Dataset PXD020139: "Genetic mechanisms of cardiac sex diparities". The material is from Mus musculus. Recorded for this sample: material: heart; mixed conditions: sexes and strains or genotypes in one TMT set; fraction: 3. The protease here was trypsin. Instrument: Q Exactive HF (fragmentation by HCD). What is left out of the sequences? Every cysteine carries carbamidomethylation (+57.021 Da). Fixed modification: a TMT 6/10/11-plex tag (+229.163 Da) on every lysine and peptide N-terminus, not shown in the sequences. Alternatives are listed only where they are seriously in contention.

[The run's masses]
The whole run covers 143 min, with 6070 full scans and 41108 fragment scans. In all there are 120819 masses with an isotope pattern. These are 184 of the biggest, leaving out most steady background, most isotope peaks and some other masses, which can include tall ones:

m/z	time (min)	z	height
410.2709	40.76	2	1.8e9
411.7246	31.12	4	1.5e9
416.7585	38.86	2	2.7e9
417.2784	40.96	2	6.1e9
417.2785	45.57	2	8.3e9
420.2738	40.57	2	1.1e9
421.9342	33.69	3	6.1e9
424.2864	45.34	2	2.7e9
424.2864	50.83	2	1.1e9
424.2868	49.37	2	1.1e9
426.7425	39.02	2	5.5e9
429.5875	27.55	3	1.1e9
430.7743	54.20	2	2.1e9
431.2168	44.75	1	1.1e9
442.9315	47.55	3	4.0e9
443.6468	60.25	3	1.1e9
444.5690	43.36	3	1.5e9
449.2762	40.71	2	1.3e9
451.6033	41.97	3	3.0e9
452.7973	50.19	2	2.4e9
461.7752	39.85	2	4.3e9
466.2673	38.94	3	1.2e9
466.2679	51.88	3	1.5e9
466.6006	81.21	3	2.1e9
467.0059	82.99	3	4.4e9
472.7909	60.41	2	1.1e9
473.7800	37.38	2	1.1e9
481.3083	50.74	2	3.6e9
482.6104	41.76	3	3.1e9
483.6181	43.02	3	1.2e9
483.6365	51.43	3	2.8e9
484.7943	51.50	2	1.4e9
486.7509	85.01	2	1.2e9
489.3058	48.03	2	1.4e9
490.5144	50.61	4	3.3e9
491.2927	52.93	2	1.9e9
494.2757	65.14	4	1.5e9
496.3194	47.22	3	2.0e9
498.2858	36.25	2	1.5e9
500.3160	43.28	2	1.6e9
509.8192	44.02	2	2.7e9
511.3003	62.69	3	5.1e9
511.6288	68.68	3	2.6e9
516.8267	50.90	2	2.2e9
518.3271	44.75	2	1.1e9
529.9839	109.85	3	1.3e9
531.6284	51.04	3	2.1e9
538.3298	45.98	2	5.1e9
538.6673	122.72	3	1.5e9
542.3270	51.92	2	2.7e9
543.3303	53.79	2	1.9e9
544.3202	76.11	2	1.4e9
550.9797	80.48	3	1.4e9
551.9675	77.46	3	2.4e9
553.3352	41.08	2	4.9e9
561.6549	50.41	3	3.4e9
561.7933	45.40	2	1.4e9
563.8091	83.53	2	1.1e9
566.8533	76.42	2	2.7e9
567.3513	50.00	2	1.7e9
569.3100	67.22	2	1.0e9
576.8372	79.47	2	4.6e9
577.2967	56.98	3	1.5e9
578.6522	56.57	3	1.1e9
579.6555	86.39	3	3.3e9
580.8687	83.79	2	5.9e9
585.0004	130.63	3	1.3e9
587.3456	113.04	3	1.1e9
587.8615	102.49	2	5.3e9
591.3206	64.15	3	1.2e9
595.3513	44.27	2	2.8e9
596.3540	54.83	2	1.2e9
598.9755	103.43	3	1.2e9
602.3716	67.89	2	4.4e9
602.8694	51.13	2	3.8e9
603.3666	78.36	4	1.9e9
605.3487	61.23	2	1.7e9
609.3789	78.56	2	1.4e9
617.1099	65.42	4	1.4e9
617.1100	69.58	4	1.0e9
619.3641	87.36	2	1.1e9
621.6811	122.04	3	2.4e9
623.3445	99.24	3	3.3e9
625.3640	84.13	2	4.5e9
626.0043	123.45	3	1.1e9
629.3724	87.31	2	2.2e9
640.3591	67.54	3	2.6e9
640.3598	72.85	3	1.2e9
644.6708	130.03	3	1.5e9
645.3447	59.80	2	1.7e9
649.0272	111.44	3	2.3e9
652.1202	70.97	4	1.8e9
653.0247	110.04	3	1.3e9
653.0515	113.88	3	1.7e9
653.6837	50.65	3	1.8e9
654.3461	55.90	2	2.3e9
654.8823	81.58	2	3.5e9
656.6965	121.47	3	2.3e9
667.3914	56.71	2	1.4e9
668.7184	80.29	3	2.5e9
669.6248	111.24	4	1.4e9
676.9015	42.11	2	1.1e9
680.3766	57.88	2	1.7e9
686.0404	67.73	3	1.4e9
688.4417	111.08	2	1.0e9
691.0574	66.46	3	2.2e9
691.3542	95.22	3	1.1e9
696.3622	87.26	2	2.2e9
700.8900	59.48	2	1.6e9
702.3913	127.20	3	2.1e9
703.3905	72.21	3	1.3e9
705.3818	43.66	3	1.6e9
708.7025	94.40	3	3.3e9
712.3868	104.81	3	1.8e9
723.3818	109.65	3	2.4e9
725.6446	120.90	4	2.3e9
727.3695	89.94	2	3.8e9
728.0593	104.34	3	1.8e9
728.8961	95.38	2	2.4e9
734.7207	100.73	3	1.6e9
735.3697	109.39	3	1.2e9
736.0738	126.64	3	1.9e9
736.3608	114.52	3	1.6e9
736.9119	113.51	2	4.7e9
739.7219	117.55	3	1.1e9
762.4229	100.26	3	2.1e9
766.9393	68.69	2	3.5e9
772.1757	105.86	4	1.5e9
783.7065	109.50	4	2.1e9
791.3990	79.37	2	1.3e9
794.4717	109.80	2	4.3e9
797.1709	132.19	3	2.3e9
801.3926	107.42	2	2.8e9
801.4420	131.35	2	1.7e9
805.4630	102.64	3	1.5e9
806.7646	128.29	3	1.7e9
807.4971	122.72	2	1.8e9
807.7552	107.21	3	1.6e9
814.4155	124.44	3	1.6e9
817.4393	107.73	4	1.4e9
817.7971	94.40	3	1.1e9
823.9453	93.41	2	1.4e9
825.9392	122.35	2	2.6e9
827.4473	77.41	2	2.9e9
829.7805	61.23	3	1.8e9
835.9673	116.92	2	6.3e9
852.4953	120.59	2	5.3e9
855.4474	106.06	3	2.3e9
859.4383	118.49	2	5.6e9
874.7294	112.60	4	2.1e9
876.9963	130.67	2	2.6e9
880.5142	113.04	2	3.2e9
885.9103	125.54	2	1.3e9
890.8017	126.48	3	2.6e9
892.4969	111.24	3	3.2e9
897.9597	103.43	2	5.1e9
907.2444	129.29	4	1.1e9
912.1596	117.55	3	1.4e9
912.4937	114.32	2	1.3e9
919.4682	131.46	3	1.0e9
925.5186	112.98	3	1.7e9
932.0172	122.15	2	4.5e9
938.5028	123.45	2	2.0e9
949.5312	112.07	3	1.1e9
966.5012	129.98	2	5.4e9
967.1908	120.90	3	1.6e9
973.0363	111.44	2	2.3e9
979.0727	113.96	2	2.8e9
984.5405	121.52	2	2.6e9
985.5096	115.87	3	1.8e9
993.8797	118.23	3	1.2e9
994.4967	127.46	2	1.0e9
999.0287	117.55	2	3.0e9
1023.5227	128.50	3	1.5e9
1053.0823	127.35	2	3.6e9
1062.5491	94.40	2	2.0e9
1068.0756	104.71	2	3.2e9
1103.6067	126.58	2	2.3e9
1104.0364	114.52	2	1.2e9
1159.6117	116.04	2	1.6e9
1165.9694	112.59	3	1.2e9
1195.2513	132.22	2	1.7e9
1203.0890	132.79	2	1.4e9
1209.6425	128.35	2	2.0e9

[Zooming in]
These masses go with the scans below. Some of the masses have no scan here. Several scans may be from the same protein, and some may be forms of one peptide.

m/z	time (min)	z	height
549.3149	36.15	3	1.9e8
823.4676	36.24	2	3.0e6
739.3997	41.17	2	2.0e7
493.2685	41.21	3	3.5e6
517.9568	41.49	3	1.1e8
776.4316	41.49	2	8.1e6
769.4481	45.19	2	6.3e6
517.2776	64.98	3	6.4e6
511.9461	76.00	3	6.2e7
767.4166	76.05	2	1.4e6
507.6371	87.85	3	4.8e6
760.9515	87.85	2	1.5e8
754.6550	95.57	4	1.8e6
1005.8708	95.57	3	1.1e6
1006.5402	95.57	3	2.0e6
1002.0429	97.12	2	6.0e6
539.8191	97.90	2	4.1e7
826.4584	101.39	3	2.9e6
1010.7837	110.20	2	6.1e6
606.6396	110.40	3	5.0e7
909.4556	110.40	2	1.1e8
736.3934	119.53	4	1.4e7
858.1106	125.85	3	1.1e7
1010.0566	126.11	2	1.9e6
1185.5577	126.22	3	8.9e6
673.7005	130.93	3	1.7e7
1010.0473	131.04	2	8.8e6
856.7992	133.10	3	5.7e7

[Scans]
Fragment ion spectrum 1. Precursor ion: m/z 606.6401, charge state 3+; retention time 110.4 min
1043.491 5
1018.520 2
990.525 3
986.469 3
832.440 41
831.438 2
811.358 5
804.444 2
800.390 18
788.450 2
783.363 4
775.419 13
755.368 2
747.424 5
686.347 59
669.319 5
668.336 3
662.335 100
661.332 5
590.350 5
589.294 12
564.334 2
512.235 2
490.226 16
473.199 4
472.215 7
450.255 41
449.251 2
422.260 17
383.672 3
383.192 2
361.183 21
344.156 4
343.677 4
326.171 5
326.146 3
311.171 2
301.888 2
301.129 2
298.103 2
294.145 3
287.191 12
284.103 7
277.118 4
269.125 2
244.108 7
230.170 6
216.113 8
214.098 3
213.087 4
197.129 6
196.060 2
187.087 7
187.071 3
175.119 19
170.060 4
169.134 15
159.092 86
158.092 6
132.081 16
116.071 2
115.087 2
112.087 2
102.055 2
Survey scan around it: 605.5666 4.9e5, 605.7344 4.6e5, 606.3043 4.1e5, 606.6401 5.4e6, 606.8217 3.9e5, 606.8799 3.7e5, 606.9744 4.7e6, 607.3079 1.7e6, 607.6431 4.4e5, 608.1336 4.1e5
Interpretation: GYPDIGWNPVEGER
Est. probability: 0.99
Protein: Ryanodine receptor 2 (Ryr2, E9Q401)
Annotation: 102.055 immonium E, 112.087 immonium R-NH3, 158.092 y1-NH3+, 159.092 immonium W, 169.134 int(PV-CO), 175.119 y1+, 187.071 int(EG), 197.129 int(PV), 213.087 int(PD), 216.113 int(GW-CO), 230.170 whole tag, 244.108 int(GW), 287.191 b1+, 301.129 int(WN), 311.171 int(NPV), 326.171 int(PDI), 343.677 y6++, 344.156 y3-NH3+, 361.183 y3+, 383.192 int(PDIG), 422.260 a2+, 450.255 b2+, 472.215 y4-H2O+, 473.199 y4-NH3+, 490.226 y4+, 512.235 int(PVEGE), 589.294 y5+, 662.335 b4+, 668.336 y6-H2O+, 669.319 y6-NH3+, 686.347 y6+, 747.424 a5+, 775.419 b5+, 783.363 y7-NH3+, 800.390 y7+, 804.444 a6+, 832.440 b6+, 986.469 y8+, 990.525 a7+, 1018.520 b7+, 1043.491 y9+

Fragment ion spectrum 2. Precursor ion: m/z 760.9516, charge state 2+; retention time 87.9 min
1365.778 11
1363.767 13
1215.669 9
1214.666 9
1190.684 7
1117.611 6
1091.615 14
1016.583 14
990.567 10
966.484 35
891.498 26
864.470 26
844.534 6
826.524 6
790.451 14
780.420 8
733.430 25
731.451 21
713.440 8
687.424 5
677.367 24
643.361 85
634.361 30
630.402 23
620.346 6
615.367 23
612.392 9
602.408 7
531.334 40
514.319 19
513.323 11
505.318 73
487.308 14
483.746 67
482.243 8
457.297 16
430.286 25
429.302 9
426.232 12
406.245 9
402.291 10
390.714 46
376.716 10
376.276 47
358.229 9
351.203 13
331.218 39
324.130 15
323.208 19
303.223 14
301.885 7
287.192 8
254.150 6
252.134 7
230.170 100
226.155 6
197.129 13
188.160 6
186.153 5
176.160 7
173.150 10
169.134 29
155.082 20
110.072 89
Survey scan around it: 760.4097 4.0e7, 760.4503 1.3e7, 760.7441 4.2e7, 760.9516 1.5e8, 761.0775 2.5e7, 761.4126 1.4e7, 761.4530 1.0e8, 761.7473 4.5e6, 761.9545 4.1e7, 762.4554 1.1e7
Interpretation: TVTVTLGDEK
Est. probability: 0.99
Protein: Ryanodine receptor 2 (Ryr2, E9Q401)
Annotation: 230.170 whole tag, 303.223 a1+, 331.218 b1+, 376.276 y1+, 402.291 a2+, 430.286 b2+, 487.308 y2-H2O+, 505.318 y2+, 513.323 b3-H2O+, 531.334 b3+, 602.408 a4+, 612.392 b4-H2O+, 620.346 y3+, 630.402 b4+, 677.367 y4+, 713.440 b5-H2O+, 731.451 b5+, 790.451 y5+, 826.524 b6-H2O+, 844.534 b6+, 891.498 y6+, 990.567 y7+, 1016.583 b8+, 1091.615 y8+, 1190.684 y9+
Likely co-fragmented peptide: AGVGEHADVPGPVMVEEK, 3+, precursor 760.41. Ions: 358.229 b2+, 457.297 b3+, 514.319 b4+, 634.361 y3+, 643.361 b5+, 733.430 y4+, 780.420 b6+, 864.470 y5+, 966.484 b8+, 1117.611 y8+, 1214.666 y9+

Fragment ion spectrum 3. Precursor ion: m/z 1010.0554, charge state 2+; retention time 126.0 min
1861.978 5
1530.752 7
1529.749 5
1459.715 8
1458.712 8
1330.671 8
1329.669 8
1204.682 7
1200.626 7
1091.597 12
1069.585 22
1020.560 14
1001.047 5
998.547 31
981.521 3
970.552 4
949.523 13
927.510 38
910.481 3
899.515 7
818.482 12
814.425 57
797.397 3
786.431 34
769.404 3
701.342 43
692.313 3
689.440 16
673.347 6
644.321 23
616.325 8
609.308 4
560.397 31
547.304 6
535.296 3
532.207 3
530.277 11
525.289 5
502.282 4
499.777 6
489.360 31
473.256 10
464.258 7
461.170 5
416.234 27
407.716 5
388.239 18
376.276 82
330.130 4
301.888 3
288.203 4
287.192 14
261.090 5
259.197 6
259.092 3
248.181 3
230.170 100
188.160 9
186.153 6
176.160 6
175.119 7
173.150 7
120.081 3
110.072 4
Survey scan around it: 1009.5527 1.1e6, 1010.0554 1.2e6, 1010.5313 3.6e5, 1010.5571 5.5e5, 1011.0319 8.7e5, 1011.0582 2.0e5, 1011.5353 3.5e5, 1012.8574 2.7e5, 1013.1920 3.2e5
Interpretation: GEGGNGLLAAMEEAIK picked at isotope +1
Est. probability: 0.99
Protein: Ryanodine receptor 2 (Ryr2, E9Q401)
Annotation: 230.170 whole tag, 259.092 int(EE), 259.197 a1+, 261.090 int(ME), 287.192 b1+, 330.130 int(EEA), 376.276 y1+, 388.239 a2+, 416.234 b2+, 461.170 int(AMEE), 473.256 b3+, 489.360 y2+, 502.282 a4+, 530.277 b4+, 560.397 y3+, 616.325 a5+, 644.321 b5+, 673.347 a6+, 689.440 y4+, 701.342 b6+, 786.431 a7+, 797.397 b7-NH3+, 814.425 b7+, 818.482 y5+, 899.515 a8+, 910.481 b8-NH3+, 927.510 b8+, 949.523 y6+, 970.552 a9+, 981.521 b9-NH3+, 998.547 b9+, 1001.047 parent-NH3++, 1020.560 y7+, 1069.585 b10+, 1091.597 y8+, 1200.626 b11+, 1204.682 y9+, 1329.669 b12+, 1330.671 b12+ iso1, 1458.712 b13+, 1459.715 b13+ iso1, 1529.749 b14+, 1530.752 b14+ iso1

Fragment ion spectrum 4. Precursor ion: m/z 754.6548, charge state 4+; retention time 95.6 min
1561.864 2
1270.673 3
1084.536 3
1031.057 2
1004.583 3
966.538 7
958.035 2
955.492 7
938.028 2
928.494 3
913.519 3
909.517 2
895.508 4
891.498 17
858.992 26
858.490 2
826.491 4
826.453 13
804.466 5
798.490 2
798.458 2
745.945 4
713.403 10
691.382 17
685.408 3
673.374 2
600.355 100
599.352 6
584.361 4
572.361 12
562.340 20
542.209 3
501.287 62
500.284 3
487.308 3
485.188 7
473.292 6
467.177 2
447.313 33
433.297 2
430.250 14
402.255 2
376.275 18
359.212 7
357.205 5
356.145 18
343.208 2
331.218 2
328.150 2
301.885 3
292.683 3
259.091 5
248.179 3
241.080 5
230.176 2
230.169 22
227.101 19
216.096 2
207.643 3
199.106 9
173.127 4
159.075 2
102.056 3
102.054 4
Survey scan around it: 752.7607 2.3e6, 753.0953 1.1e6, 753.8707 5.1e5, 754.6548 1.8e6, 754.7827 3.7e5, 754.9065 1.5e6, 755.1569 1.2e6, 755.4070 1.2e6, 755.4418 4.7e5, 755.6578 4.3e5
Interpretation: EAAVPEEEGGTPEKEISIEDAK
Est. probability: 0.99
Protein: Ryanodine receptor 2 (Ryr2, E9Q401)
Annotation: 102.054 immonium E, 159.075 int(GT), 199.106 int(TP), 216.096 int(GGT), 227.101 int(PE), 230.169 whole tag, 241.080 int(EE-H2O), 259.091 int(EE), 328.150 int(TPE), 331.218 a1+, 356.145 int(PEE), 359.212 b1+, 376.275 y1+, 402.255 a2+, 430.250 b2+, 447.313 y2+, 473.292 a3+, 485.188 int(PEEE), 487.308 int(EK), 501.287 b3+, 542.209 int(PEEEG), 562.340 y3+, 572.361 a4+, 584.361 int(PEK), 600.355 b4+, 673.374 y4-H2O+, 685.408 int(TPEK), 691.382 y4+, 713.403 int(PEKE), 745.945 y9++, 798.458 a6+, 804.466 y5+, 826.453 b6+, 826.491 int(PEKEI), 858.992 y11++, 891.498 y6+, 909.517 y12++, 913.519 int(PEKEIS), 938.028 y13++, 955.492 b7+, 966.538 y14++, 1004.583 y7+, 1031.057 y15++, 1084.536 b8+

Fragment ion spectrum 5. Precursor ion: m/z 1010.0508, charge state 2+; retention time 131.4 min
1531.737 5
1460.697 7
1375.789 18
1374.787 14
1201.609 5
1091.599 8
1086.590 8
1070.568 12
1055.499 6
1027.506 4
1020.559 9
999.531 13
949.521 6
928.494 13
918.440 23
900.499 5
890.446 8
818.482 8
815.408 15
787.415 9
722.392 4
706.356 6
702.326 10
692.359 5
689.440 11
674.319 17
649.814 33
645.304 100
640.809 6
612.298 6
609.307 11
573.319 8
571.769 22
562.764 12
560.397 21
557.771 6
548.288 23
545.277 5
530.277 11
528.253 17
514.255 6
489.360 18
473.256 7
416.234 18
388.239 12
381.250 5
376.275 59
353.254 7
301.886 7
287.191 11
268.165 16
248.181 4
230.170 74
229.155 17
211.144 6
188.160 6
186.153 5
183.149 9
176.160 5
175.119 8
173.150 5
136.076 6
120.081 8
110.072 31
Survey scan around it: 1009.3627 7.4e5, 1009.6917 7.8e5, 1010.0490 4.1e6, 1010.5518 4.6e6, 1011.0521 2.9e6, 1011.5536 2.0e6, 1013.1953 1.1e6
Interpretation: GEGGN(deam)GLLAAMEEAIK
Est. probability: 0.99
Protein: Ryanodine receptor 2 (Ryr2, E9Q401)
Annotation: 230.170 whole tag, 287.191 b1+, 376.275 y1+, 388.239 a2+, 416.234 b2+, 473.256 b3+, 489.360 y2+, 530.277 b4+, 560.397 y3+, 645.304 b5+, 689.440 y4+, 702.326 b6+, 787.415 a7+, 815.408 b7+, 818.482 y5+, 900.499 a8+, 928.494 b8+, 949.521 y6+, 999.531 b9+, 1020.559 y7+, 1070.568 b10+, 1091.599 y8+, 1201.609 b11+, 1374.787 y11+, 1375.789 y11+ iso1

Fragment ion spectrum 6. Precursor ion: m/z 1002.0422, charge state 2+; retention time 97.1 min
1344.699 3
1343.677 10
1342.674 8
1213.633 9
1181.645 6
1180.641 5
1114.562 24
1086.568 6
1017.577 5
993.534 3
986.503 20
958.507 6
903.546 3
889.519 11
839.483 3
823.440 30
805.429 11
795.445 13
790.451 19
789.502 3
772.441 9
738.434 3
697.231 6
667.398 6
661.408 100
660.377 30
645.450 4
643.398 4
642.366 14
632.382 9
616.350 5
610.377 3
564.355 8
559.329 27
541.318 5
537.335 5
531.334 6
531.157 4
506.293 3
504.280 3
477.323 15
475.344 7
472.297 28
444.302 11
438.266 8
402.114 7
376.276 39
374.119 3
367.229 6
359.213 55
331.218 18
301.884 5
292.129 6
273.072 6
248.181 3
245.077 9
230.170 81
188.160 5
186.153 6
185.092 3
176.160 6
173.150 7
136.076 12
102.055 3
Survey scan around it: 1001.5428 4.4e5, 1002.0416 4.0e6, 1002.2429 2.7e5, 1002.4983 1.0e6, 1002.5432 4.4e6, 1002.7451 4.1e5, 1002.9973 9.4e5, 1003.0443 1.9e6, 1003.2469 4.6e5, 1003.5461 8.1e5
Interpretation: ELSTYYQVEPSTK
Est. probability: 0.99
Protein: Ryanodine receptor 2 (Ryr2, E9Q401)
Annotation: 102.055 immonium E, 136.076 immonium Y, 185.092 int(PS), 230.170 whole tag, 292.129 int(YQ), 331.218 a1+, 359.213 b1+, 376.276 y1+, 444.302 a2+, 472.297 b2+, 477.323 y2+, 531.334 a3+, 541.318 b3-H2O+, 559.329 b3+, 564.355 y3+, 632.382 a4+, 642.366 b4-H2O+, 643.398 y4-H2O+, 660.377 b4+, 661.408 y4+, 772.441 y5-H2O+, 790.451 y5+, 795.445 a5+, 805.429 b5-H2O+, 823.440 b5+, 889.519 y6+, 958.507 a6+, 986.503 b6+, 993.534 parent-NH3++, 1017.577 y7+, 1086.568 a7+, 1114.562 b7+, 1180.641 y8+, 1181.645 y8+ iso1, 1213.633 b8+, 1342.674 b9+, 1343.677 b9+ iso1

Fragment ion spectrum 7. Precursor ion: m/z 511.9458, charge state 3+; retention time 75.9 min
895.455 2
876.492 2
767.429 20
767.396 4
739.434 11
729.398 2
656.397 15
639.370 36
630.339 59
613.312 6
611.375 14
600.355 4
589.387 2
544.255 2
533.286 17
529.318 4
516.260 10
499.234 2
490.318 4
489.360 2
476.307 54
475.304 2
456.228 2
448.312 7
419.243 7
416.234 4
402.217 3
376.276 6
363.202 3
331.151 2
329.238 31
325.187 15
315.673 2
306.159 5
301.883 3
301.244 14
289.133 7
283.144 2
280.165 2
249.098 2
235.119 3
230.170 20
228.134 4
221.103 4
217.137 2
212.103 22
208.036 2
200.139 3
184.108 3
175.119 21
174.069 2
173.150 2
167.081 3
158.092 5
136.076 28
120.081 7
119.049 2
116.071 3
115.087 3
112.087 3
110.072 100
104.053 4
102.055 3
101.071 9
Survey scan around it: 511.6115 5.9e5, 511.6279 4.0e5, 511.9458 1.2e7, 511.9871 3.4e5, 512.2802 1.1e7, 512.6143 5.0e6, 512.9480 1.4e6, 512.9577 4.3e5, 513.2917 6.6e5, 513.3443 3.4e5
Interpretation: VFYQHPNLMR
Est. probability: 0.99
Protein: Ryanodine receptor 2 (Ryr2, E9Q401) (or a close relative)
Annotation: 101.071 immonium Q, 104.053 immonium M, 110.072 immonium H, 112.087 immonium R-NH3, 120.081 immonium F, 136.076 immonium Y, 158.092 y1-NH3+, 175.119 y1+, 184.108 int(PN-CO), 200.139 int(NL-CO), 212.103 int(PN), 228.134 int(NL), 230.170 whole tag, 235.119 int(HP), 289.133 y2-NH3+, 301.244 a1+, 306.159 y2+, 315.673 y5++, 325.187 int(PNL), 329.238 b1+, 402.217 y3-NH3+, 419.243 y3+, 448.312 a2+, 456.228 int(PNLM), 476.307 b2+, 516.260 y4-NH3+, 533.286 y4+, 611.375 a3+, 613.312 y5-NH3+, 630.339 y5+, 639.370 b3+, 739.434 a4+, 767.396 y6+, 767.429 b4+, 895.455 y7+

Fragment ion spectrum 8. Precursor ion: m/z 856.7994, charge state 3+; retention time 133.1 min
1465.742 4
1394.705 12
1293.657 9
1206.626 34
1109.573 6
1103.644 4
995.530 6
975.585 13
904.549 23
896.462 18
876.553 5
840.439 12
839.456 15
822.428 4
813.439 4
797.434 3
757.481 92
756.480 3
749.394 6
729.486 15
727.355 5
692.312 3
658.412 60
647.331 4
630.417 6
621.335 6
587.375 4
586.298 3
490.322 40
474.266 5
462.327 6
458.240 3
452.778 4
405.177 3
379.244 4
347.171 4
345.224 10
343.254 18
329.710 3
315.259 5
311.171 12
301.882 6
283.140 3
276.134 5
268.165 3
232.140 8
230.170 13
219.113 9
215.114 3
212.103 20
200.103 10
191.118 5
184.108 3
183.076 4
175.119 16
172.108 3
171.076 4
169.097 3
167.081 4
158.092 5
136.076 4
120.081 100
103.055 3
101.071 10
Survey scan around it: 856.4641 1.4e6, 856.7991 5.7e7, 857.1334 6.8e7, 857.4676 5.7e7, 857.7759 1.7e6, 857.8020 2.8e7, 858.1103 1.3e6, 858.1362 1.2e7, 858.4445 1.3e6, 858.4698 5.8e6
Interpretation: LFPAVFAQATSPNVFQFELGR
Est. probability: 0.99
Protein: Ryanodine receptor 2 (Ryr2, E9Q401)
Annotation: 101.071 immonium Q, 120.081 immonium F, 158.092 y1-NH3+, 169.097 int(PA), 172.108 int(AQ-CO), 175.119 y1+, 184.108 int(PN-CO), 191.118 int(FA-CO), 200.103 int(AQ), 212.103 int(PN), 215.114 y2-NH3+, 219.113 int(FA), 230.170 whole tag, 232.140 y2+, 268.165 int(PAV), 276.134 int(FQ), 311.171 y5++, 315.259 a1+, 343.254 b1+, 345.224 y3+, 347.171 int(FAQ), 405.177 int(QFE), 458.240 int(PNVF), 462.327 a2+, 474.266 y4+, 490.322 b2+, 586.298 int(PNVFQ), 587.375 b3+, 621.335 y5+, 630.417 a4+, 647.331 y11++, 658.412 b4+, 729.486 a5+, 749.394 y6+, 757.481 b5+, 876.553 a6+, 896.462 y7+, 904.549 b6+, 975.585 b7+, 995.530 y8+, 1103.644 b8+, 1109.573 y9+, 1206.626 y10+, 1293.657 y11+, 1394.705 y12+, 1465.742 y13+

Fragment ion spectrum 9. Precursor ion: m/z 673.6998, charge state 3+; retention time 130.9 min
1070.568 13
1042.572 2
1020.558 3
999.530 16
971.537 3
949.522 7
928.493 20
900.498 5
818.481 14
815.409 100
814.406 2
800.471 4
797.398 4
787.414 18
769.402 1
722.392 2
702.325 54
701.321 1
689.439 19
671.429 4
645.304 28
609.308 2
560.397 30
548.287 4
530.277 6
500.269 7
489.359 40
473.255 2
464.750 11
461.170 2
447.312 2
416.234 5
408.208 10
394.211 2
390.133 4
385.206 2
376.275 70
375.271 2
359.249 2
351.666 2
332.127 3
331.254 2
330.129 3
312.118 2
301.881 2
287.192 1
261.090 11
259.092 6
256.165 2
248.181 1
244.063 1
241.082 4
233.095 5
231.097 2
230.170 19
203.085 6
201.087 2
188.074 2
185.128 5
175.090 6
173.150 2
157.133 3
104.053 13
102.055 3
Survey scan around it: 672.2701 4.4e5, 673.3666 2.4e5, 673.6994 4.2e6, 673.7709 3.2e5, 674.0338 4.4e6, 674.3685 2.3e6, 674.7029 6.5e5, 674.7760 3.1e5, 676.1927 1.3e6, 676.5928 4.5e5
The same neutral mass as scan 5, in a different charge state and at about the same time. The peaks in common include that scan's b10+, y1+, y2+, y3+, y4+, y5+, y6+ and y7+.
Interpretation: GEGGN(deam)GLLAAMEEAIK
Est. probability: 0.99
Protein: Ryanodine receptor 2 (Ryr2, E9Q401)
Annotation: 102.055 immonium E, 104.053 immonium M, 157.133 int(LA-CO), 175.090 int(AM-CO), 185.128 int(LA), 201.087 int(EA), 203.085 int(AM), 230.170 whole tag, 231.097 int(EE-CO), 233.095 int(ME-CO), 241.082 int(EE-H2O), 256.165 int(LAA), 259.092 int(EE), 261.090 int(ME), 287.192 b1+, 312.118 int(EEA-H2O), 330.129 int(EEA), 332.127 int(AME), 359.249 y1-NH3+, 376.275 y1+, 390.133 int(MEE), 416.234 b2+, 461.170 int(AMEE), 473.255 b3+, 489.359 y2+, 530.277 b4+, 560.397 y3+, 645.304 b5+, 671.429 y4-H2O+, 689.439 y4+, 702.325 b6+, 787.414 a7+, 797.398 b7-H2O+, 800.471 y5-H2O+, 815.409 b7+, 818.481 y5+, 900.498 a8+, 928.493 b8+, 949.522 y6+, 971.537 a9+, 999.530 b9+, 1020.558 y7+, 1042.572 a10+, 1070.568 b10+

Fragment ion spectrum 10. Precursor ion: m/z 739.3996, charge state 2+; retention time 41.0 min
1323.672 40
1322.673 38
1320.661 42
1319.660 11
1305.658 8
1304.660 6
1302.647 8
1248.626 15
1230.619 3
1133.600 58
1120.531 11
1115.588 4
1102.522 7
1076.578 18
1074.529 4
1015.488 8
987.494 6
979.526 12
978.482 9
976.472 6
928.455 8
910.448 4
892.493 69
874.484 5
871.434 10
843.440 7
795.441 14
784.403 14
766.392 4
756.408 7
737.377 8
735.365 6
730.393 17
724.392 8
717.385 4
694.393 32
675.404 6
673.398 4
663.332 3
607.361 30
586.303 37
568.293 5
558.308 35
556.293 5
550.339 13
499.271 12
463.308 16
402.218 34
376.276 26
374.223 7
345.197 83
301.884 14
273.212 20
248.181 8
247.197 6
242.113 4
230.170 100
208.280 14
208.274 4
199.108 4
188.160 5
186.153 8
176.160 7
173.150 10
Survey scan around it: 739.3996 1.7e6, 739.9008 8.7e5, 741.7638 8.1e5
Interpretation: DGPSPTSGSSK
Est. probability: 0.99
Protein: Ryanodine receptor 2 (Ryr2, E9Q401)
Annotation: 199.108 int(PT), 230.170 whole tag, 242.113 int(GPS), 345.197 b1+, 374.223 a2+, 376.276 y1+, 402.218 b2+, 463.308 y2+, 499.271 b3+, 550.339 y3+, 558.308 a4+, 568.293 b4-H2O+, 586.303 b4+, 607.361 y4+, 694.393 y5+, 730.393 parent-H2O++, 756.408 a6+, 766.392 b6-H2O+, 784.403 b6+, 795.441 y6+, 843.440 a7+, 871.434 b7+, 874.484 y7-H2O+, 892.493 y7+, 910.448 b8-H2O+, 928.455 b8+, 979.526 y8+, 987.494 a9+, 1015.488 b9+, 1074.529 a10+, 1076.578 y9+, 1102.522 b10+, 1115.588 y10-H2O+, 1133.600 y10+

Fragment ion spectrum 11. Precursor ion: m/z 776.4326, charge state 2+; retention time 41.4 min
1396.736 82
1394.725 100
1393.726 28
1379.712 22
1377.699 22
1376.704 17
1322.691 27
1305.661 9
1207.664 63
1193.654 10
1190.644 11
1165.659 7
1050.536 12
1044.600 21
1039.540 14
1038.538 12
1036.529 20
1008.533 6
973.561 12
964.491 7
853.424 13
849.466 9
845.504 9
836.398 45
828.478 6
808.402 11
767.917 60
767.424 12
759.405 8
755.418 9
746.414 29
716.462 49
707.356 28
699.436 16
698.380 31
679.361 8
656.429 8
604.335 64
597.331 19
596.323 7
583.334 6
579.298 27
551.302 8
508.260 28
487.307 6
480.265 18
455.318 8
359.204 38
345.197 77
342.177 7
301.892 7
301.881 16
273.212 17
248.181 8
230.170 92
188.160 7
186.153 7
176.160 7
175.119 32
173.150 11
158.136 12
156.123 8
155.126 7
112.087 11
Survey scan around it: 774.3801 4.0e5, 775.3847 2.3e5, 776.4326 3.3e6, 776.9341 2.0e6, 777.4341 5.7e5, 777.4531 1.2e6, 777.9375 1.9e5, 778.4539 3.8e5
Interpretation: DYAQEKPSR
Est. probability: 0.99
Protein: Ryanodine receptor 2 (Ryr2, E9Q401)
Annotation: 112.087 immonium R-NH3, 175.119 y1+, 230.170 whole tag, 342.177 y3-NH3+, 345.197 b1+, 359.204 y3+, 455.318 int(KP), 480.265 a2+, 487.307 int(EK), 508.260 b2+, 551.302 a3+, 579.298 b3+, 597.331 b6++, 604.335 y8++, 679.361 a4+, 699.436 y4-NH3+, 707.356 b4+, 716.462 y4+, 767.424 parent-H2O++, 767.917 parent-NH3++, 808.402 a5+, 828.478 y5-NH3+, 836.398 b5+, 845.504 y5+, 973.561 y6+, 1044.600 y7+, 1165.659 a6+, 1190.644 y8-NH3+, 1193.654 b6+, 1207.664 y8+

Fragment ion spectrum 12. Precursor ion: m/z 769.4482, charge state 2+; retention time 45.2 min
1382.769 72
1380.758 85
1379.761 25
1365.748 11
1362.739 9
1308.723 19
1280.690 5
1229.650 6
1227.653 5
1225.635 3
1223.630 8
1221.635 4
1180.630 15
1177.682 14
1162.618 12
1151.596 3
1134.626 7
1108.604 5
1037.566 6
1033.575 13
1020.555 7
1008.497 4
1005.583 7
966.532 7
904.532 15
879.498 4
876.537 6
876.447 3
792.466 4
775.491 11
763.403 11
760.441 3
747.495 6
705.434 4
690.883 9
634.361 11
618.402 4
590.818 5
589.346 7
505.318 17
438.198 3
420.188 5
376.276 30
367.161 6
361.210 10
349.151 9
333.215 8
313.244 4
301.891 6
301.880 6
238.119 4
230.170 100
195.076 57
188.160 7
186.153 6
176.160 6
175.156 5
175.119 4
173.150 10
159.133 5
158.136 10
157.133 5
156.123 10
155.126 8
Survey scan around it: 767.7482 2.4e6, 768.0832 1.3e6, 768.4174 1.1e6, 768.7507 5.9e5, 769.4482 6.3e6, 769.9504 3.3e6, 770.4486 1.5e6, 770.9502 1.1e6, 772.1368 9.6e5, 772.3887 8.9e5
Interpretation: MGKEEEK
Est. probability: 0.99
Protein: Ryanodine receptor 2 (Ryr2, E9Q401)
Annotation: 230.170 whole tag, 333.215 a1+, 361.210 b1+, 376.276 y1+, 505.318 y2+, 589.346 y6++, 634.361 y3+, 747.495 a3+, 760.441 parent-H2O++, 763.403 y4+, 775.491 b3+, 876.537 a4+, 904.532 b4+, 1005.583 a5+, 1033.575 b5+, 1134.626 a6+, 1162.618 b6+, 1177.682 y6+

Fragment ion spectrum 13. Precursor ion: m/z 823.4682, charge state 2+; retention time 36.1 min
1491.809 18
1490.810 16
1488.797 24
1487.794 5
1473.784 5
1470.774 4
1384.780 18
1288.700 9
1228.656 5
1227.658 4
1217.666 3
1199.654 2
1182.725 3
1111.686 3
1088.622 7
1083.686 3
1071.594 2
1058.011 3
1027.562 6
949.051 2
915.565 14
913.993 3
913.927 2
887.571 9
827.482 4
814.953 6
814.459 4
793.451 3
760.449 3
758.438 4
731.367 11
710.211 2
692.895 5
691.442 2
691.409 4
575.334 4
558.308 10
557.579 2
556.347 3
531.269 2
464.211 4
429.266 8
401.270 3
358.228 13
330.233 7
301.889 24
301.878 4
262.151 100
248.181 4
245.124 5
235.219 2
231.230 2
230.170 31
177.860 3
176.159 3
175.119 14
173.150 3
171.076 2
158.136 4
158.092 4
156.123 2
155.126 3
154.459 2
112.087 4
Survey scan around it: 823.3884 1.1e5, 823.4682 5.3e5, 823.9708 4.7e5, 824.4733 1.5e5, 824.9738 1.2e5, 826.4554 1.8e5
Interpretation: QAEKPVASDSR
Est. probability: 0.99
Protein: Ryanodine receptor 2 (Ryr2, E9Q401)
Annotation: 112.087 immonium R-NH3, 158.092 y1-NH3+, 175.119 y1+, 230.170 whole tag, 245.124 y2-NH3+, 262.151 y2+, 330.233 a1+, 358.228 b1+, 401.270 a2+, 429.266 b2+, 464.211 y4+, 556.347 b6++, 558.308 b3+, 692.895 b9++, 731.367 y7+, 814.459 parent-H2O++, 814.953 parent-NH3++, 887.571 a4+, 915.565 b4+, 1071.594 y8-NH3+, 1083.686 a6+, 1088.622 y8+, 1111.686 b6+, 1182.725 b7+, 1199.654 y9-H2O+, 1217.666 y9+, 1288.700 y10+, 1384.780 b9+

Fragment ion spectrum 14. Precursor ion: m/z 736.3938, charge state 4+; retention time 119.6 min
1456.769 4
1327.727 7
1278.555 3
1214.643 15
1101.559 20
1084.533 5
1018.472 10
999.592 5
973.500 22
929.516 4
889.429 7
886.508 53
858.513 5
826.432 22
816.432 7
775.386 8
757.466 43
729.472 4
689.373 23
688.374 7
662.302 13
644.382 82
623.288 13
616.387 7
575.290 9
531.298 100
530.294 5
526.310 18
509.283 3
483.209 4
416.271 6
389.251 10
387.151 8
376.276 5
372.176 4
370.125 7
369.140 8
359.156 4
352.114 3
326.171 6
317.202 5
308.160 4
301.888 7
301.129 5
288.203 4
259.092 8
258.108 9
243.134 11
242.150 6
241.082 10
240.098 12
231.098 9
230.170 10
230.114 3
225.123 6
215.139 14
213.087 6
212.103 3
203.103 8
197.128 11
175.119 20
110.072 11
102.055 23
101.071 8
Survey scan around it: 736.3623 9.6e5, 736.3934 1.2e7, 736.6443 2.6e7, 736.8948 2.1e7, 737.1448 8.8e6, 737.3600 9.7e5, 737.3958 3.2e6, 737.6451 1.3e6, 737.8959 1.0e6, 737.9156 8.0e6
Interpretation: SVDILELTEQEELLQFHYHTLR
Est. probability: 0.99
Protein: Ryanodine receptor 2 (Ryr2, E9Q401)
Annotation: 101.071 immonium Q, 102.055 immonium E, 110.072 immonium H, 175.119 y1+, 197.128 int(LT-H2O), 203.103 int(TE-CO), 213.087 int(TE-H2O), 215.139 int(LT), 225.123 int(LE-H2O), 230.114 int(EQ-CO), 230.170 whole tag, 231.098 int(TE), 240.098 int(EQ-H2O), 241.082 int(EE-H2O), 242.150 int(LQ), 243.134 int(LE), 258.108 int(EQ), 259.092 int(EE), 288.203 y2+, 301.129 int(HY), 317.202 b1+, 359.156 int(TEQ), 369.140 int(EQE-H2O), 372.176 int(EEL), 387.151 int(EQE), 389.251 y3+, 416.271 b2+, 509.283 y4-NH3+, 526.310 y4+, 531.298 b3+, 616.387 a4+, 644.382 b4+, 689.373 y5+, 729.472 a5+, 757.466 b5+, 826.432 y6+, 858.513 a6+, 886.508 b6+, 973.500 y7+, 999.592 b7+, 1084.533 y8-NH3+, 1101.559 y8+, 1214.643 y9+, 1327.727 y10+, 1456.769 y11+

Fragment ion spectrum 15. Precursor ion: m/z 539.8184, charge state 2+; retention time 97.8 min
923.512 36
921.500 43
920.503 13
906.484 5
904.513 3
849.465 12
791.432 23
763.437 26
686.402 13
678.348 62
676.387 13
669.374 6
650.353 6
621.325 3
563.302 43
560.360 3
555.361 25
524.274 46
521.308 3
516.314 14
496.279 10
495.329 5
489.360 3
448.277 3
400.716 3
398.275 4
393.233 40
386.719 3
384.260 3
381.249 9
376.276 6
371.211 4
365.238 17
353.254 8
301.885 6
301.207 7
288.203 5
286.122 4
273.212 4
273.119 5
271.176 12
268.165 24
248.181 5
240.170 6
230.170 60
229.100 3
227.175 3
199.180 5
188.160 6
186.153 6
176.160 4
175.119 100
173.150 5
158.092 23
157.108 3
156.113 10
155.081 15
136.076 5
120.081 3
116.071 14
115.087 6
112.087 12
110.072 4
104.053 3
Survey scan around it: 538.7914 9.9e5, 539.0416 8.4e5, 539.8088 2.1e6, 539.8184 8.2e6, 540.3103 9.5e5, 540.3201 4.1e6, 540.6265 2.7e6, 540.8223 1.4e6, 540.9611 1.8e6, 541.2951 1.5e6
Interpretation: YMPGLLR
Est. probability: 0.99
Protein: Ryanodine receptor 2 (Ryr2, E9Q401)
Annotation: 104.053 immonium M, 112.087 immonium R-NH3, 136.076 immonium Y, 155.081 int(PG), 157.108 y1-H2O+, 158.092 y1-NH3+, 175.119 y1+, 199.180 int(LL-CO), 227.175 int(LL), 229.100 int(MP), 230.170 whole tag, 268.165 int(PGL), 271.176 y2-NH3+, 286.122 int(MPG), 288.203 y2+, 365.238 a1+, 381.249 int(PGLL), 384.260 y3-NH3+, 393.233 b1+, 496.279 a2+, 524.274 b2+, 555.361 y5+, 621.325 b3+, 650.353 a4+, 669.374 y6-NH3+, 678.348 b4+, 686.402 y6+, 763.437 a5+, 791.432 b5+, 904.513 b6+

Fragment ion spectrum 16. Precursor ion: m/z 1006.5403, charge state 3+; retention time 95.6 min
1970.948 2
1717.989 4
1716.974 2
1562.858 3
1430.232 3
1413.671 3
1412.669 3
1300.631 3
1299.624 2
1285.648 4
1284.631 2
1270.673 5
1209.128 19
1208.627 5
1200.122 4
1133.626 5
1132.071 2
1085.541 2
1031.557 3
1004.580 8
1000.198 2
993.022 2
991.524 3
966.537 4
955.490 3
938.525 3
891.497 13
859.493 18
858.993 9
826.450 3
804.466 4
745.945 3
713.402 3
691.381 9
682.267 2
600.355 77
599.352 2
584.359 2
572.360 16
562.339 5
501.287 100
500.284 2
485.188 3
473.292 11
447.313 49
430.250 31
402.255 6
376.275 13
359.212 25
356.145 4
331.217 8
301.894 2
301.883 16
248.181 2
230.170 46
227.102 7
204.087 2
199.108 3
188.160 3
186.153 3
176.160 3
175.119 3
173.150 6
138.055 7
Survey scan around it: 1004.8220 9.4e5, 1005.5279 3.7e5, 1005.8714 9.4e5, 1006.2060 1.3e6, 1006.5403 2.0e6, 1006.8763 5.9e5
Interpretation: EAAVPEEEGGTPEKEISIEDAK picked at isotope +2
Est. probability: 0.99
Protein: Ryanodine receptor 2 (Ryr2, E9Q401)
Annotation: 199.108 int(TP), 227.102 int(PE), 230.170 whole tag, 331.217 a1+, 356.145 int(PEE), 359.212 b1+, 376.275 y1+, 402.255 a2+, 430.250 b2+, 447.313 y2+, 473.292 a3+, 485.188 int(PEEE), 501.287 b3+, 562.339 y3+, 572.360 a4+, 584.359 int(PEK), 600.355 b4+, 691.381 y4+, 713.402 int(PEKE), 745.945 y9++, 804.466 y5+, 826.450 b6+, 858.993 y11++, 859.493 y11++ iso1, 891.497 y6+, 955.490 b7+, 966.537 y14++, 1000.198 parent-NH3+++, 1004.580 y7+, 1133.626 y8+, 1200.122 y18-NH3++, 1208.627 y18++, 1209.128 y18++ iso1, 1299.624 b11+, 1300.631 b11+ iso1, 1716.974 y11+, 1717.989 y11+ iso1

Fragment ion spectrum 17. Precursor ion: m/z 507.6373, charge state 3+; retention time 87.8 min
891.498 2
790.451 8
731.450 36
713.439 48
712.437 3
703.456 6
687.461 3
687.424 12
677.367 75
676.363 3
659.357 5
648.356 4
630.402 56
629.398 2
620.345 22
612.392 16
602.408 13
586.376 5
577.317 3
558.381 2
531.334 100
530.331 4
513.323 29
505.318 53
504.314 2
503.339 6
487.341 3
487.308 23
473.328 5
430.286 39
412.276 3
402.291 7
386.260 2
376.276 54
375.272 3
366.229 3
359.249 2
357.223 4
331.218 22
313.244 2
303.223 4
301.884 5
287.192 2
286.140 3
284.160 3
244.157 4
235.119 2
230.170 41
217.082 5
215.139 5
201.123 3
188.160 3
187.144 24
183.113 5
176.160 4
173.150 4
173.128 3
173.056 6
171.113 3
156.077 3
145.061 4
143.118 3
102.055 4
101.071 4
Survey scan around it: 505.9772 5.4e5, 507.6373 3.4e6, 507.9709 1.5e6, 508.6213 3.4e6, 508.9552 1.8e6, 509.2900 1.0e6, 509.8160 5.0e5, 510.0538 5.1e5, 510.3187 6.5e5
Same neutral mass as scan 2, at another charge and at about the same time. Shared peaks include that scan's b4+, b5+, y1+, y2+, y3+, y4+, y5+ and y6+.
Interpretation: TVTVTLGDEK
Est. probability: 0.99
Protein: Ryanodine receptor 2 (Ryr2, E9Q401)
Annotation: 102.055 immonium E, 143.118 int(LG-CO), 145.061 int(GD-CO), 171.113 int(LG), 173.056 int(GD), 173.128 int(VT-CO), 183.113 int(VT-H2O), 187.144 int(TL-CO), 201.123 int(VT), 215.139 int(TL), 230.170 whole tag, 244.157 y2-H2O++, 286.140 int(LGD), 303.223 a1+, 331.218 b1+, 359.249 y1-NH3+, 376.276 y1+, 402.291 a2+, 412.276 b2-H2O+, 430.286 b2+, 487.308 y2-H2O+, 503.339 a3+, 505.318 y2+, 513.323 b3-H2O+, 531.334 b3+, 602.408 a4+, 612.392 b4-H2O+, 620.345 y3+, 630.402 b4+, 659.357 y4-H2O+, 677.367 y4+, 703.456 a5+, 713.439 b5-H2O+, 731.450 b5+, 790.451 y5+, 891.498 y6+

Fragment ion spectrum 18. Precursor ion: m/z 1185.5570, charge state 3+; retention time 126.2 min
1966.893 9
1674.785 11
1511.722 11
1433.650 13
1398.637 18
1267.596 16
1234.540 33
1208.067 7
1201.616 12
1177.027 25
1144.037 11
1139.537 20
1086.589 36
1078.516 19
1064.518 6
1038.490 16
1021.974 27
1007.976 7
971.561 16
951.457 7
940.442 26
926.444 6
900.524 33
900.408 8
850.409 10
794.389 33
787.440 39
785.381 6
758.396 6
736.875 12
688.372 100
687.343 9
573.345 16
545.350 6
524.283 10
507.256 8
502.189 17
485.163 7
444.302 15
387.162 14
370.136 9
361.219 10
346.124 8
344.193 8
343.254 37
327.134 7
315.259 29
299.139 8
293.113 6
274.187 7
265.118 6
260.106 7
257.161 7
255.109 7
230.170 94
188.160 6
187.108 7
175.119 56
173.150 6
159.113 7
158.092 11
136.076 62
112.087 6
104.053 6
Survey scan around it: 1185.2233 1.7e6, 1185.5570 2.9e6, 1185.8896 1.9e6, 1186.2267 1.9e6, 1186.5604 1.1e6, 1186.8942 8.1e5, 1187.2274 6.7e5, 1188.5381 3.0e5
Interpretation: LTEDVLADDRDDYEYLMQTSTYYYSVR picked at isotope +1
Est. probability: 0.99
Protein: Ryanodine receptor 2 (Ryr2, E9Q401)
Annotation: 104.053 immonium M, 112.087 immonium R-NH3, 136.076 immonium Y, 158.092 y1-NH3+, 159.113 int(SV-CO), 175.119 y1+, 187.108 int(SV), 230.170 whole tag, 257.161 y2-NH3+, 260.106 int(MQ), 265.118 int(TY), 274.187 y2+, 293.113 int(YE), 299.139 int(YY-CO), 315.259 a1+, 327.134 int(YY), 343.254 b1+, 344.193 y3-NH3+, 346.124 int(TED), 361.219 y3+, 387.162 int(DDR), 444.302 b2+, 502.189 int(DDRD), 507.256 y4-NH3+, 524.283 y4+, 545.350 a3+, 573.345 b3+, 687.343 y5+, 688.372 b4+, 736.875 b11++, 785.381 b12-H2O++, 787.440 b5+, 794.389 b12++, 850.409 y6+, 900.524 b6+, 940.442 b14++, 951.457 y7+, 971.561 b7+, 1021.974 b15++, 1038.490 y8+, 1078.516 b16++, 1086.589 b8+, 1139.537 y9+, 1144.037 b17++, 1177.027 y18++, 1201.616 b9+, 1208.067 b18++, 1234.540 y19++, 1267.596 y10+, 1398.637 y11+, 1433.650 y23++, 1511.722 y12+, 1674.785 y13+, 1966.893 y15+

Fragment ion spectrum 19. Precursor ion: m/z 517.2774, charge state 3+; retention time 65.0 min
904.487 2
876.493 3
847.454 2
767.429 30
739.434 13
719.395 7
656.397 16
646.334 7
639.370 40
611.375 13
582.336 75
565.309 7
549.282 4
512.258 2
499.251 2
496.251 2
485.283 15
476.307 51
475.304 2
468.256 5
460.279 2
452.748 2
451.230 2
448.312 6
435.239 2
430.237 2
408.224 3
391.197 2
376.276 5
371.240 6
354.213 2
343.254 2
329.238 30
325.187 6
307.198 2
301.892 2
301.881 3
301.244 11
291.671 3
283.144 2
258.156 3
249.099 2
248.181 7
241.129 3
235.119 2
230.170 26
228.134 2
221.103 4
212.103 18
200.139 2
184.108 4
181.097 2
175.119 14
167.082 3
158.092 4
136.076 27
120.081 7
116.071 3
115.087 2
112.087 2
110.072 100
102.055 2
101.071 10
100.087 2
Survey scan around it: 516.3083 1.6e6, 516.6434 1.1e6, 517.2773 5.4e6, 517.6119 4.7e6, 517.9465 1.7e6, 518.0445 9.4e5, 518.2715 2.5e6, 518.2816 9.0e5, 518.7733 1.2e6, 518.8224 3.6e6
Against scan 7, the neutral mass is about 15.99 Da heavier. Recurring here: that scan's b1+, b2+, b3+, b4+ and y1+. Moved by the same mass: scan 7's y3+ to 435.239, y4+ to 549.282, y5+ to 646.334.
Interpretation: VFYQHPNLM(ox)R
Est. probability: 0.99
Protein: Ryanodine receptor 2 (Ryr2, E9Q401) (or a close relative)
Annotation: 101.071 immonium Q, 110.072 immonium H, 112.087 immonium R-NH3, 120.081 immonium F, 136.076 immonium Y, 158.092 y1-NH3+, 175.119 y1+, 184.108 int(PN-CO), 200.139 int(NL-CO), 212.103 int(PN), 228.134 int(NL), 230.170 whole tag, 235.119 int(HP), 258.156 y2-CH4SO+, 301.244 a1+, 325.187 int(PNL), 329.238 b1+, 371.240 y3-CH4SO+, 435.239 y3+, 448.312 a2+, 452.748 b5++, 476.307 b2+, 485.283 y4-CH4SO+, 549.282 y4+, 582.336 y5-CH4SO+, 611.375 a3+, 639.370 b3+, 646.334 y5+, 719.395 y6-CH4SO+, 739.434 a4+, 767.429 b4+, 847.454 y7-CH4SO+, 876.493 a5+, 904.487 b5+

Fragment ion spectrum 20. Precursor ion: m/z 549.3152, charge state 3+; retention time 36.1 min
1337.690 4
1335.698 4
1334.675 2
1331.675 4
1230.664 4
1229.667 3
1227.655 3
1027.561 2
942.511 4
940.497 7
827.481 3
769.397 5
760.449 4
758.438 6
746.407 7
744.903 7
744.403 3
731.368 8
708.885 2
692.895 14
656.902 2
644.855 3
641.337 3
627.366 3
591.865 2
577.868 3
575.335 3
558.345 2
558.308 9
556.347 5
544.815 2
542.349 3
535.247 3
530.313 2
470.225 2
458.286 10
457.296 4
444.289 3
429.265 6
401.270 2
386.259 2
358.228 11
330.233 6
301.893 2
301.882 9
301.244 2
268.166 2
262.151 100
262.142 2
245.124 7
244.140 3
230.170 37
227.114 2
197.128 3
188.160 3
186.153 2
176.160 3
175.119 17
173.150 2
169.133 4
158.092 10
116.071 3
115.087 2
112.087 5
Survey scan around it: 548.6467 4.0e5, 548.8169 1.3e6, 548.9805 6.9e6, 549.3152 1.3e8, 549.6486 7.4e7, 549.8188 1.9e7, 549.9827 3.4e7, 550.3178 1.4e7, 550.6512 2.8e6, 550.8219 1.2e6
The same neutral mass as scan 13, in a different charge state and at about the same time. Recurring here: that scan's b1+, b2+, b3+, b6++, b9++, y1+, y2+ and y7+.
Interpretation: QAEKPVASDSR
Est. probability: 0.99
Protein: Ryanodine receptor 2 (Ryr2, E9Q401)
Annotation: 112.087 immonium R-NH3, 158.092 y1-NH3+, 169.133 int(PV-CO), 175.119 y1+, 197.128 int(PV), 230.170 whole tag, 244.140 y2-H2O+, 245.124 y2-NH3+, 262.151 y2+, 268.166 int(PVA), 330.233 a1+, 358.228 b1+, 401.270 a2+, 429.265 b2+, 458.286 b4++, 470.225 int(PVASD), 530.313 a3+, 535.247 y5+, 544.815 y8++, 556.347 b6++, 558.308 b3+, 558.345 int(AEK), 591.865 b7++, 644.855 y10++, 692.895 b9++, 731.368 y7+

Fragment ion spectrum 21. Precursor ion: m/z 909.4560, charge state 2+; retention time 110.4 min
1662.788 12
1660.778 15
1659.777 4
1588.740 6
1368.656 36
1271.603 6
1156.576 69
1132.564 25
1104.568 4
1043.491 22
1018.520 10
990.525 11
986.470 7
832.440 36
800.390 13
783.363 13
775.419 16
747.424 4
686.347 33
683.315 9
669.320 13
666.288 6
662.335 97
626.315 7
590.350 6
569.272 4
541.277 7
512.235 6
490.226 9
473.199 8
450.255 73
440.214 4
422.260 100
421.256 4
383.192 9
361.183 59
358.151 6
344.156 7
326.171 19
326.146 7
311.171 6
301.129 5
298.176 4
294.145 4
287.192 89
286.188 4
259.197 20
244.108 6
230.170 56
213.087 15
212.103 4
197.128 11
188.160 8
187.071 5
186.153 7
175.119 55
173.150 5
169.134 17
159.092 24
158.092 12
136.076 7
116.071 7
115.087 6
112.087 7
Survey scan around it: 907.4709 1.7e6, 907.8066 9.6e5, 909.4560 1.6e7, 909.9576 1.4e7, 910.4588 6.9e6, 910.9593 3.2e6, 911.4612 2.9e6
The same neutral mass as scan 1, at another charge and at about the same time. The peaks in common include scan 1's b7+, y1+, y3+, y4+, y6+, y7+, y8+ and y9+.
Interpretation: GYPDIGWNPVEGER
Est. probability: 0.99
Protein: Ryanodine receptor 2 (Ryr2, E9Q401)
Annotation: 112.087 immonium R-NH3, 136.076 immonium Y, 158.092 y1-NH3+, 159.092 immonium W, 169.134 int(PV-CO), 175.119 y1+, 187.071 int(EG), 197.128 int(PV), 212.103 int(NP), 213.087 int(PD), 230.170 whole tag, 244.108 int(GW), 259.197 a1+, 287.192 b1+, 301.129 int(WN), 311.171 int(NPV), 326.171 int(PDI), 344.156 y3-NH3+, 358.151 int(GWN), 361.183 y3+, 383.192 int(PDIG), 422.260 a2+, 440.214 int(NPVE), 450.255 b2+, 473.199 y4-NH3+, 490.226 y4+, 512.235 int(PVEGE), 569.272 int(PDIGW), 662.335 b4+, 669.320 y6-NH3+, 683.315 int(PDIGWN), 686.347 y6+, 747.424 a5+, 775.419 b5+, 783.363 y7-NH3+, 800.390 y7+, 832.440 b6+, 986.470 y8+, 990.525 a7+, 1018.520 b7+, 1043.491 y9+, 1104.568 a8+, 1132.564 b8+, 1156.576 y10+, 1271.603 y11+, 1368.656 y12+

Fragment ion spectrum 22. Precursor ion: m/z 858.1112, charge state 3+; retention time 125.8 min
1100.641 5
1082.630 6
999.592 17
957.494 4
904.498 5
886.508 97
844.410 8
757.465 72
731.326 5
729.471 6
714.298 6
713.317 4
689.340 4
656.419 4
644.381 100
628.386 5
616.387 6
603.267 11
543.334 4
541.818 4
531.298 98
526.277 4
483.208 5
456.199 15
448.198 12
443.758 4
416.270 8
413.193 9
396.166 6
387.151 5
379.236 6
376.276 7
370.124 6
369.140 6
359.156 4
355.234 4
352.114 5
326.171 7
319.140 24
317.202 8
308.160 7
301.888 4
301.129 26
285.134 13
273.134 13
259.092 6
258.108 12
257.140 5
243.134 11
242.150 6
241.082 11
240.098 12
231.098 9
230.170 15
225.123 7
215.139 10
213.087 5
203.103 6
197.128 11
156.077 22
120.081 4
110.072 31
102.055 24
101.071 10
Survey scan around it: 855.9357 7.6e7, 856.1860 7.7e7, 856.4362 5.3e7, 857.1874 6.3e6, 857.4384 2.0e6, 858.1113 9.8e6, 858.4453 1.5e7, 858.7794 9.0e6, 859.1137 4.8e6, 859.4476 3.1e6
Compared with scan 14, the neutral mass is about 370.23 Da lighter. Shared peaks include scan 14's b1+, b2+, b3+, b4+, b5+, b6+ and b7+. Shifted by that mass: that scan's y4+ to 156.077 (y1+ here), y5+ to 319.140 (y2+ here), y6+ to 456.199 (y3+ here), y7+ to 603.267 (y4+ here), y8+ to 731.326 (y5+ here).
Interpretation: SVDILELTEQEELLQFHYH
Est. probability: 0.99
Protein: Ryanodine receptor 2 (Ryr2, E9Q401)
Annotation: 101.071 immonium Q, 102.055 immonium E, 110.072 immonium H, 120.081 immonium F, 156.077 y1+, 197.128 int(LT-H2O), 203.103 int(TE-CO), 213.087 int(TE-H2O), 215.139 int(LT), 225.123 int(LE-H2O), 230.170 whole tag, 231.098 int(TE), 240.098 int(EQ-H2O), 241.082 int(EE-H2O), 242.150 int(LQ), 243.134 int(LE), 257.140 int(FH-CO), 258.108 int(EQ), 259.092 int(EE), 285.134 int(FH), 301.129 y2-H2O+, 317.202 b1+, 319.140 y2+, 355.234 int(LLQ), 359.156 int(TEQ), 369.140 int(EQE-H2O), 387.151 int(EQE), 413.193 int(QFH), 416.270 b2+, 448.198 int(FHY), 456.199 y3+, 526.277 int(LQFH), 531.298 b3+, 603.267 y4+, 616.387 a4+, 644.381 b4+, 714.298 y5-NH3+, 729.471 a5+, 731.326 y5+, 757.465 b5+, 844.410 y6+, 886.508 b6+, 957.494 y7+, 999.592 b7+, 1082.630 b8-H2O+, 1100.641 b8+

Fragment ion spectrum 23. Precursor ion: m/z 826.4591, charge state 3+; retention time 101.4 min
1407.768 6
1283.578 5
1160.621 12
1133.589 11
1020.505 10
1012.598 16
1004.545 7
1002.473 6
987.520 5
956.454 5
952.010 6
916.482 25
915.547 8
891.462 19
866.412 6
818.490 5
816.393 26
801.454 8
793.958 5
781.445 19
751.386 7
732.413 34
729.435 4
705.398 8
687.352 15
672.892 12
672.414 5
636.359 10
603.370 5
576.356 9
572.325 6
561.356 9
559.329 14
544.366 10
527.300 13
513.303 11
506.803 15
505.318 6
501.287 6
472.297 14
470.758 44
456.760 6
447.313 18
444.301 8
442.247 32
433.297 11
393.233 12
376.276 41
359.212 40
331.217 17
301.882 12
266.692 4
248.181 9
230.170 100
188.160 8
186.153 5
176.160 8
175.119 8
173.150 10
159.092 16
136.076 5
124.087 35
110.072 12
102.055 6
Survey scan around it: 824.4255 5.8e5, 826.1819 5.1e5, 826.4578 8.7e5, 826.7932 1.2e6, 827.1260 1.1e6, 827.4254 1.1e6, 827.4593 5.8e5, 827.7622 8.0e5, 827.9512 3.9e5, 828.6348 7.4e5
Interpretation: EISIEDAKLEGEEEAK
Est. probability: 0.99
Protein: Ryanodine receptor 2 (Ryr2, E9Q401)
Annotation: 102.055 immonium E, 230.170 whole tag, 331.217 a1+, 359.212 b1+, 376.276 y1+, 444.301 a2+, 447.313 y2+, 472.297 b2+, 559.329 b3+, 576.356 y3+, 672.414 b4+, 672.892 b8++, 705.398 y4+, 729.435 b9++, 781.445 y10++, 793.958 b10++, 801.454 b5+, 891.462 y6+, 916.482 b6+, 987.520 b7+, 1020.505 y7+, 1133.589 y8+

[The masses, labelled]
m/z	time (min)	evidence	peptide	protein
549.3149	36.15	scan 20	QAEKPVASDSR	Ryr2
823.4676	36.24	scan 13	QAEKPVASDSR	Ryr2
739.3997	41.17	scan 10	DGPSPTSGSSK	Ryr2
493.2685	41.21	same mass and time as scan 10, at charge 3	DGPSPTSGSSK	Ryr2
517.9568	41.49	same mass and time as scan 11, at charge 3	DYAQEKPSR	Ryr2
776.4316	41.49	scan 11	DYAQEKPSR	Ryr2
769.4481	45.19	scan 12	MGKEEEK	Ryr2
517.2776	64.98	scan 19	VFYQHPNLM(ox)R	Ryr2 (or a close relative)
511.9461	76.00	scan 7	VFYQHPNLMR	Ryr2 (or a close relative)
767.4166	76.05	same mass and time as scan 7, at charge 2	VFYQHPNLMR	Ryr2 (or a close relative)
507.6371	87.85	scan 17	TVTVTLGDEK	Ryr2
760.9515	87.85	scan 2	TVTVTLGDEK	Ryr2
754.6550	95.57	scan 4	EAAVPEEEGGTPEKEISIEDAK	Ryr2
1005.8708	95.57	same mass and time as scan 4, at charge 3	EAAVPEEEGGTPEKEISIEDAK	Ryr2
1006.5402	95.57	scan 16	EAAVPEEEGGTPEKEISIEDAK picked at isotope +2	Ryr2
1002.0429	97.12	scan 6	ELSTYYQVEPSTK	Ryr2
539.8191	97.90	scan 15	YMPGLLR	Ryr2
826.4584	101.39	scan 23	EISIEDAKLEGEEEAK	Ryr2
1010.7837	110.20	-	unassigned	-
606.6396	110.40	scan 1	GYPDIGWNPVEGER	Ryr2
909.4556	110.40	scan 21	GYPDIGWNPVEGER	Ryr2
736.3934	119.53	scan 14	SVDILELTEQEELLQFHYHTLR	Ryr2
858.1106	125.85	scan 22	SVDILELTEQEELLQFHYH	Ryr2
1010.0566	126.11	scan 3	GEGGNGLLAAMEEAIK picked at isotope +1	Ryr2
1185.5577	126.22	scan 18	LTEDVLADDRDDYEYLMQTSTYYYSVR picked at isotope +1	Ryr2
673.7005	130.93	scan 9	GEGGN(deam)GLLAAMEEAIK	Ryr2
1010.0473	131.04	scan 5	GEGGN(deam)GLLAAMEEAIK	Ryr2
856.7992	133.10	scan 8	LFPAVFAQATSPNVFQFELGR	Ryr2

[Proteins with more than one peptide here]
- Scans 1, 2, 3, 4, 5, 6, 7, 8, 9, 10, 11, 12, 13, 14, 15, 16, 17, 18, 19, 20, 21, 22 and 23: 16 peptides of Ryanodine receptor 2 (Ryr2, E9Q401). These scans cover residues 1375-1383, 1405-1431, 1464-1473, 1527-1560, 1639-1660, 1694-1700, 1854-1883, 2042-2052, 2133-2139, 2153-2162, 2283-2296, 2336-2351 and 2359-2369 of its 4966 residues. 1 of the peptides could also come from a close relative.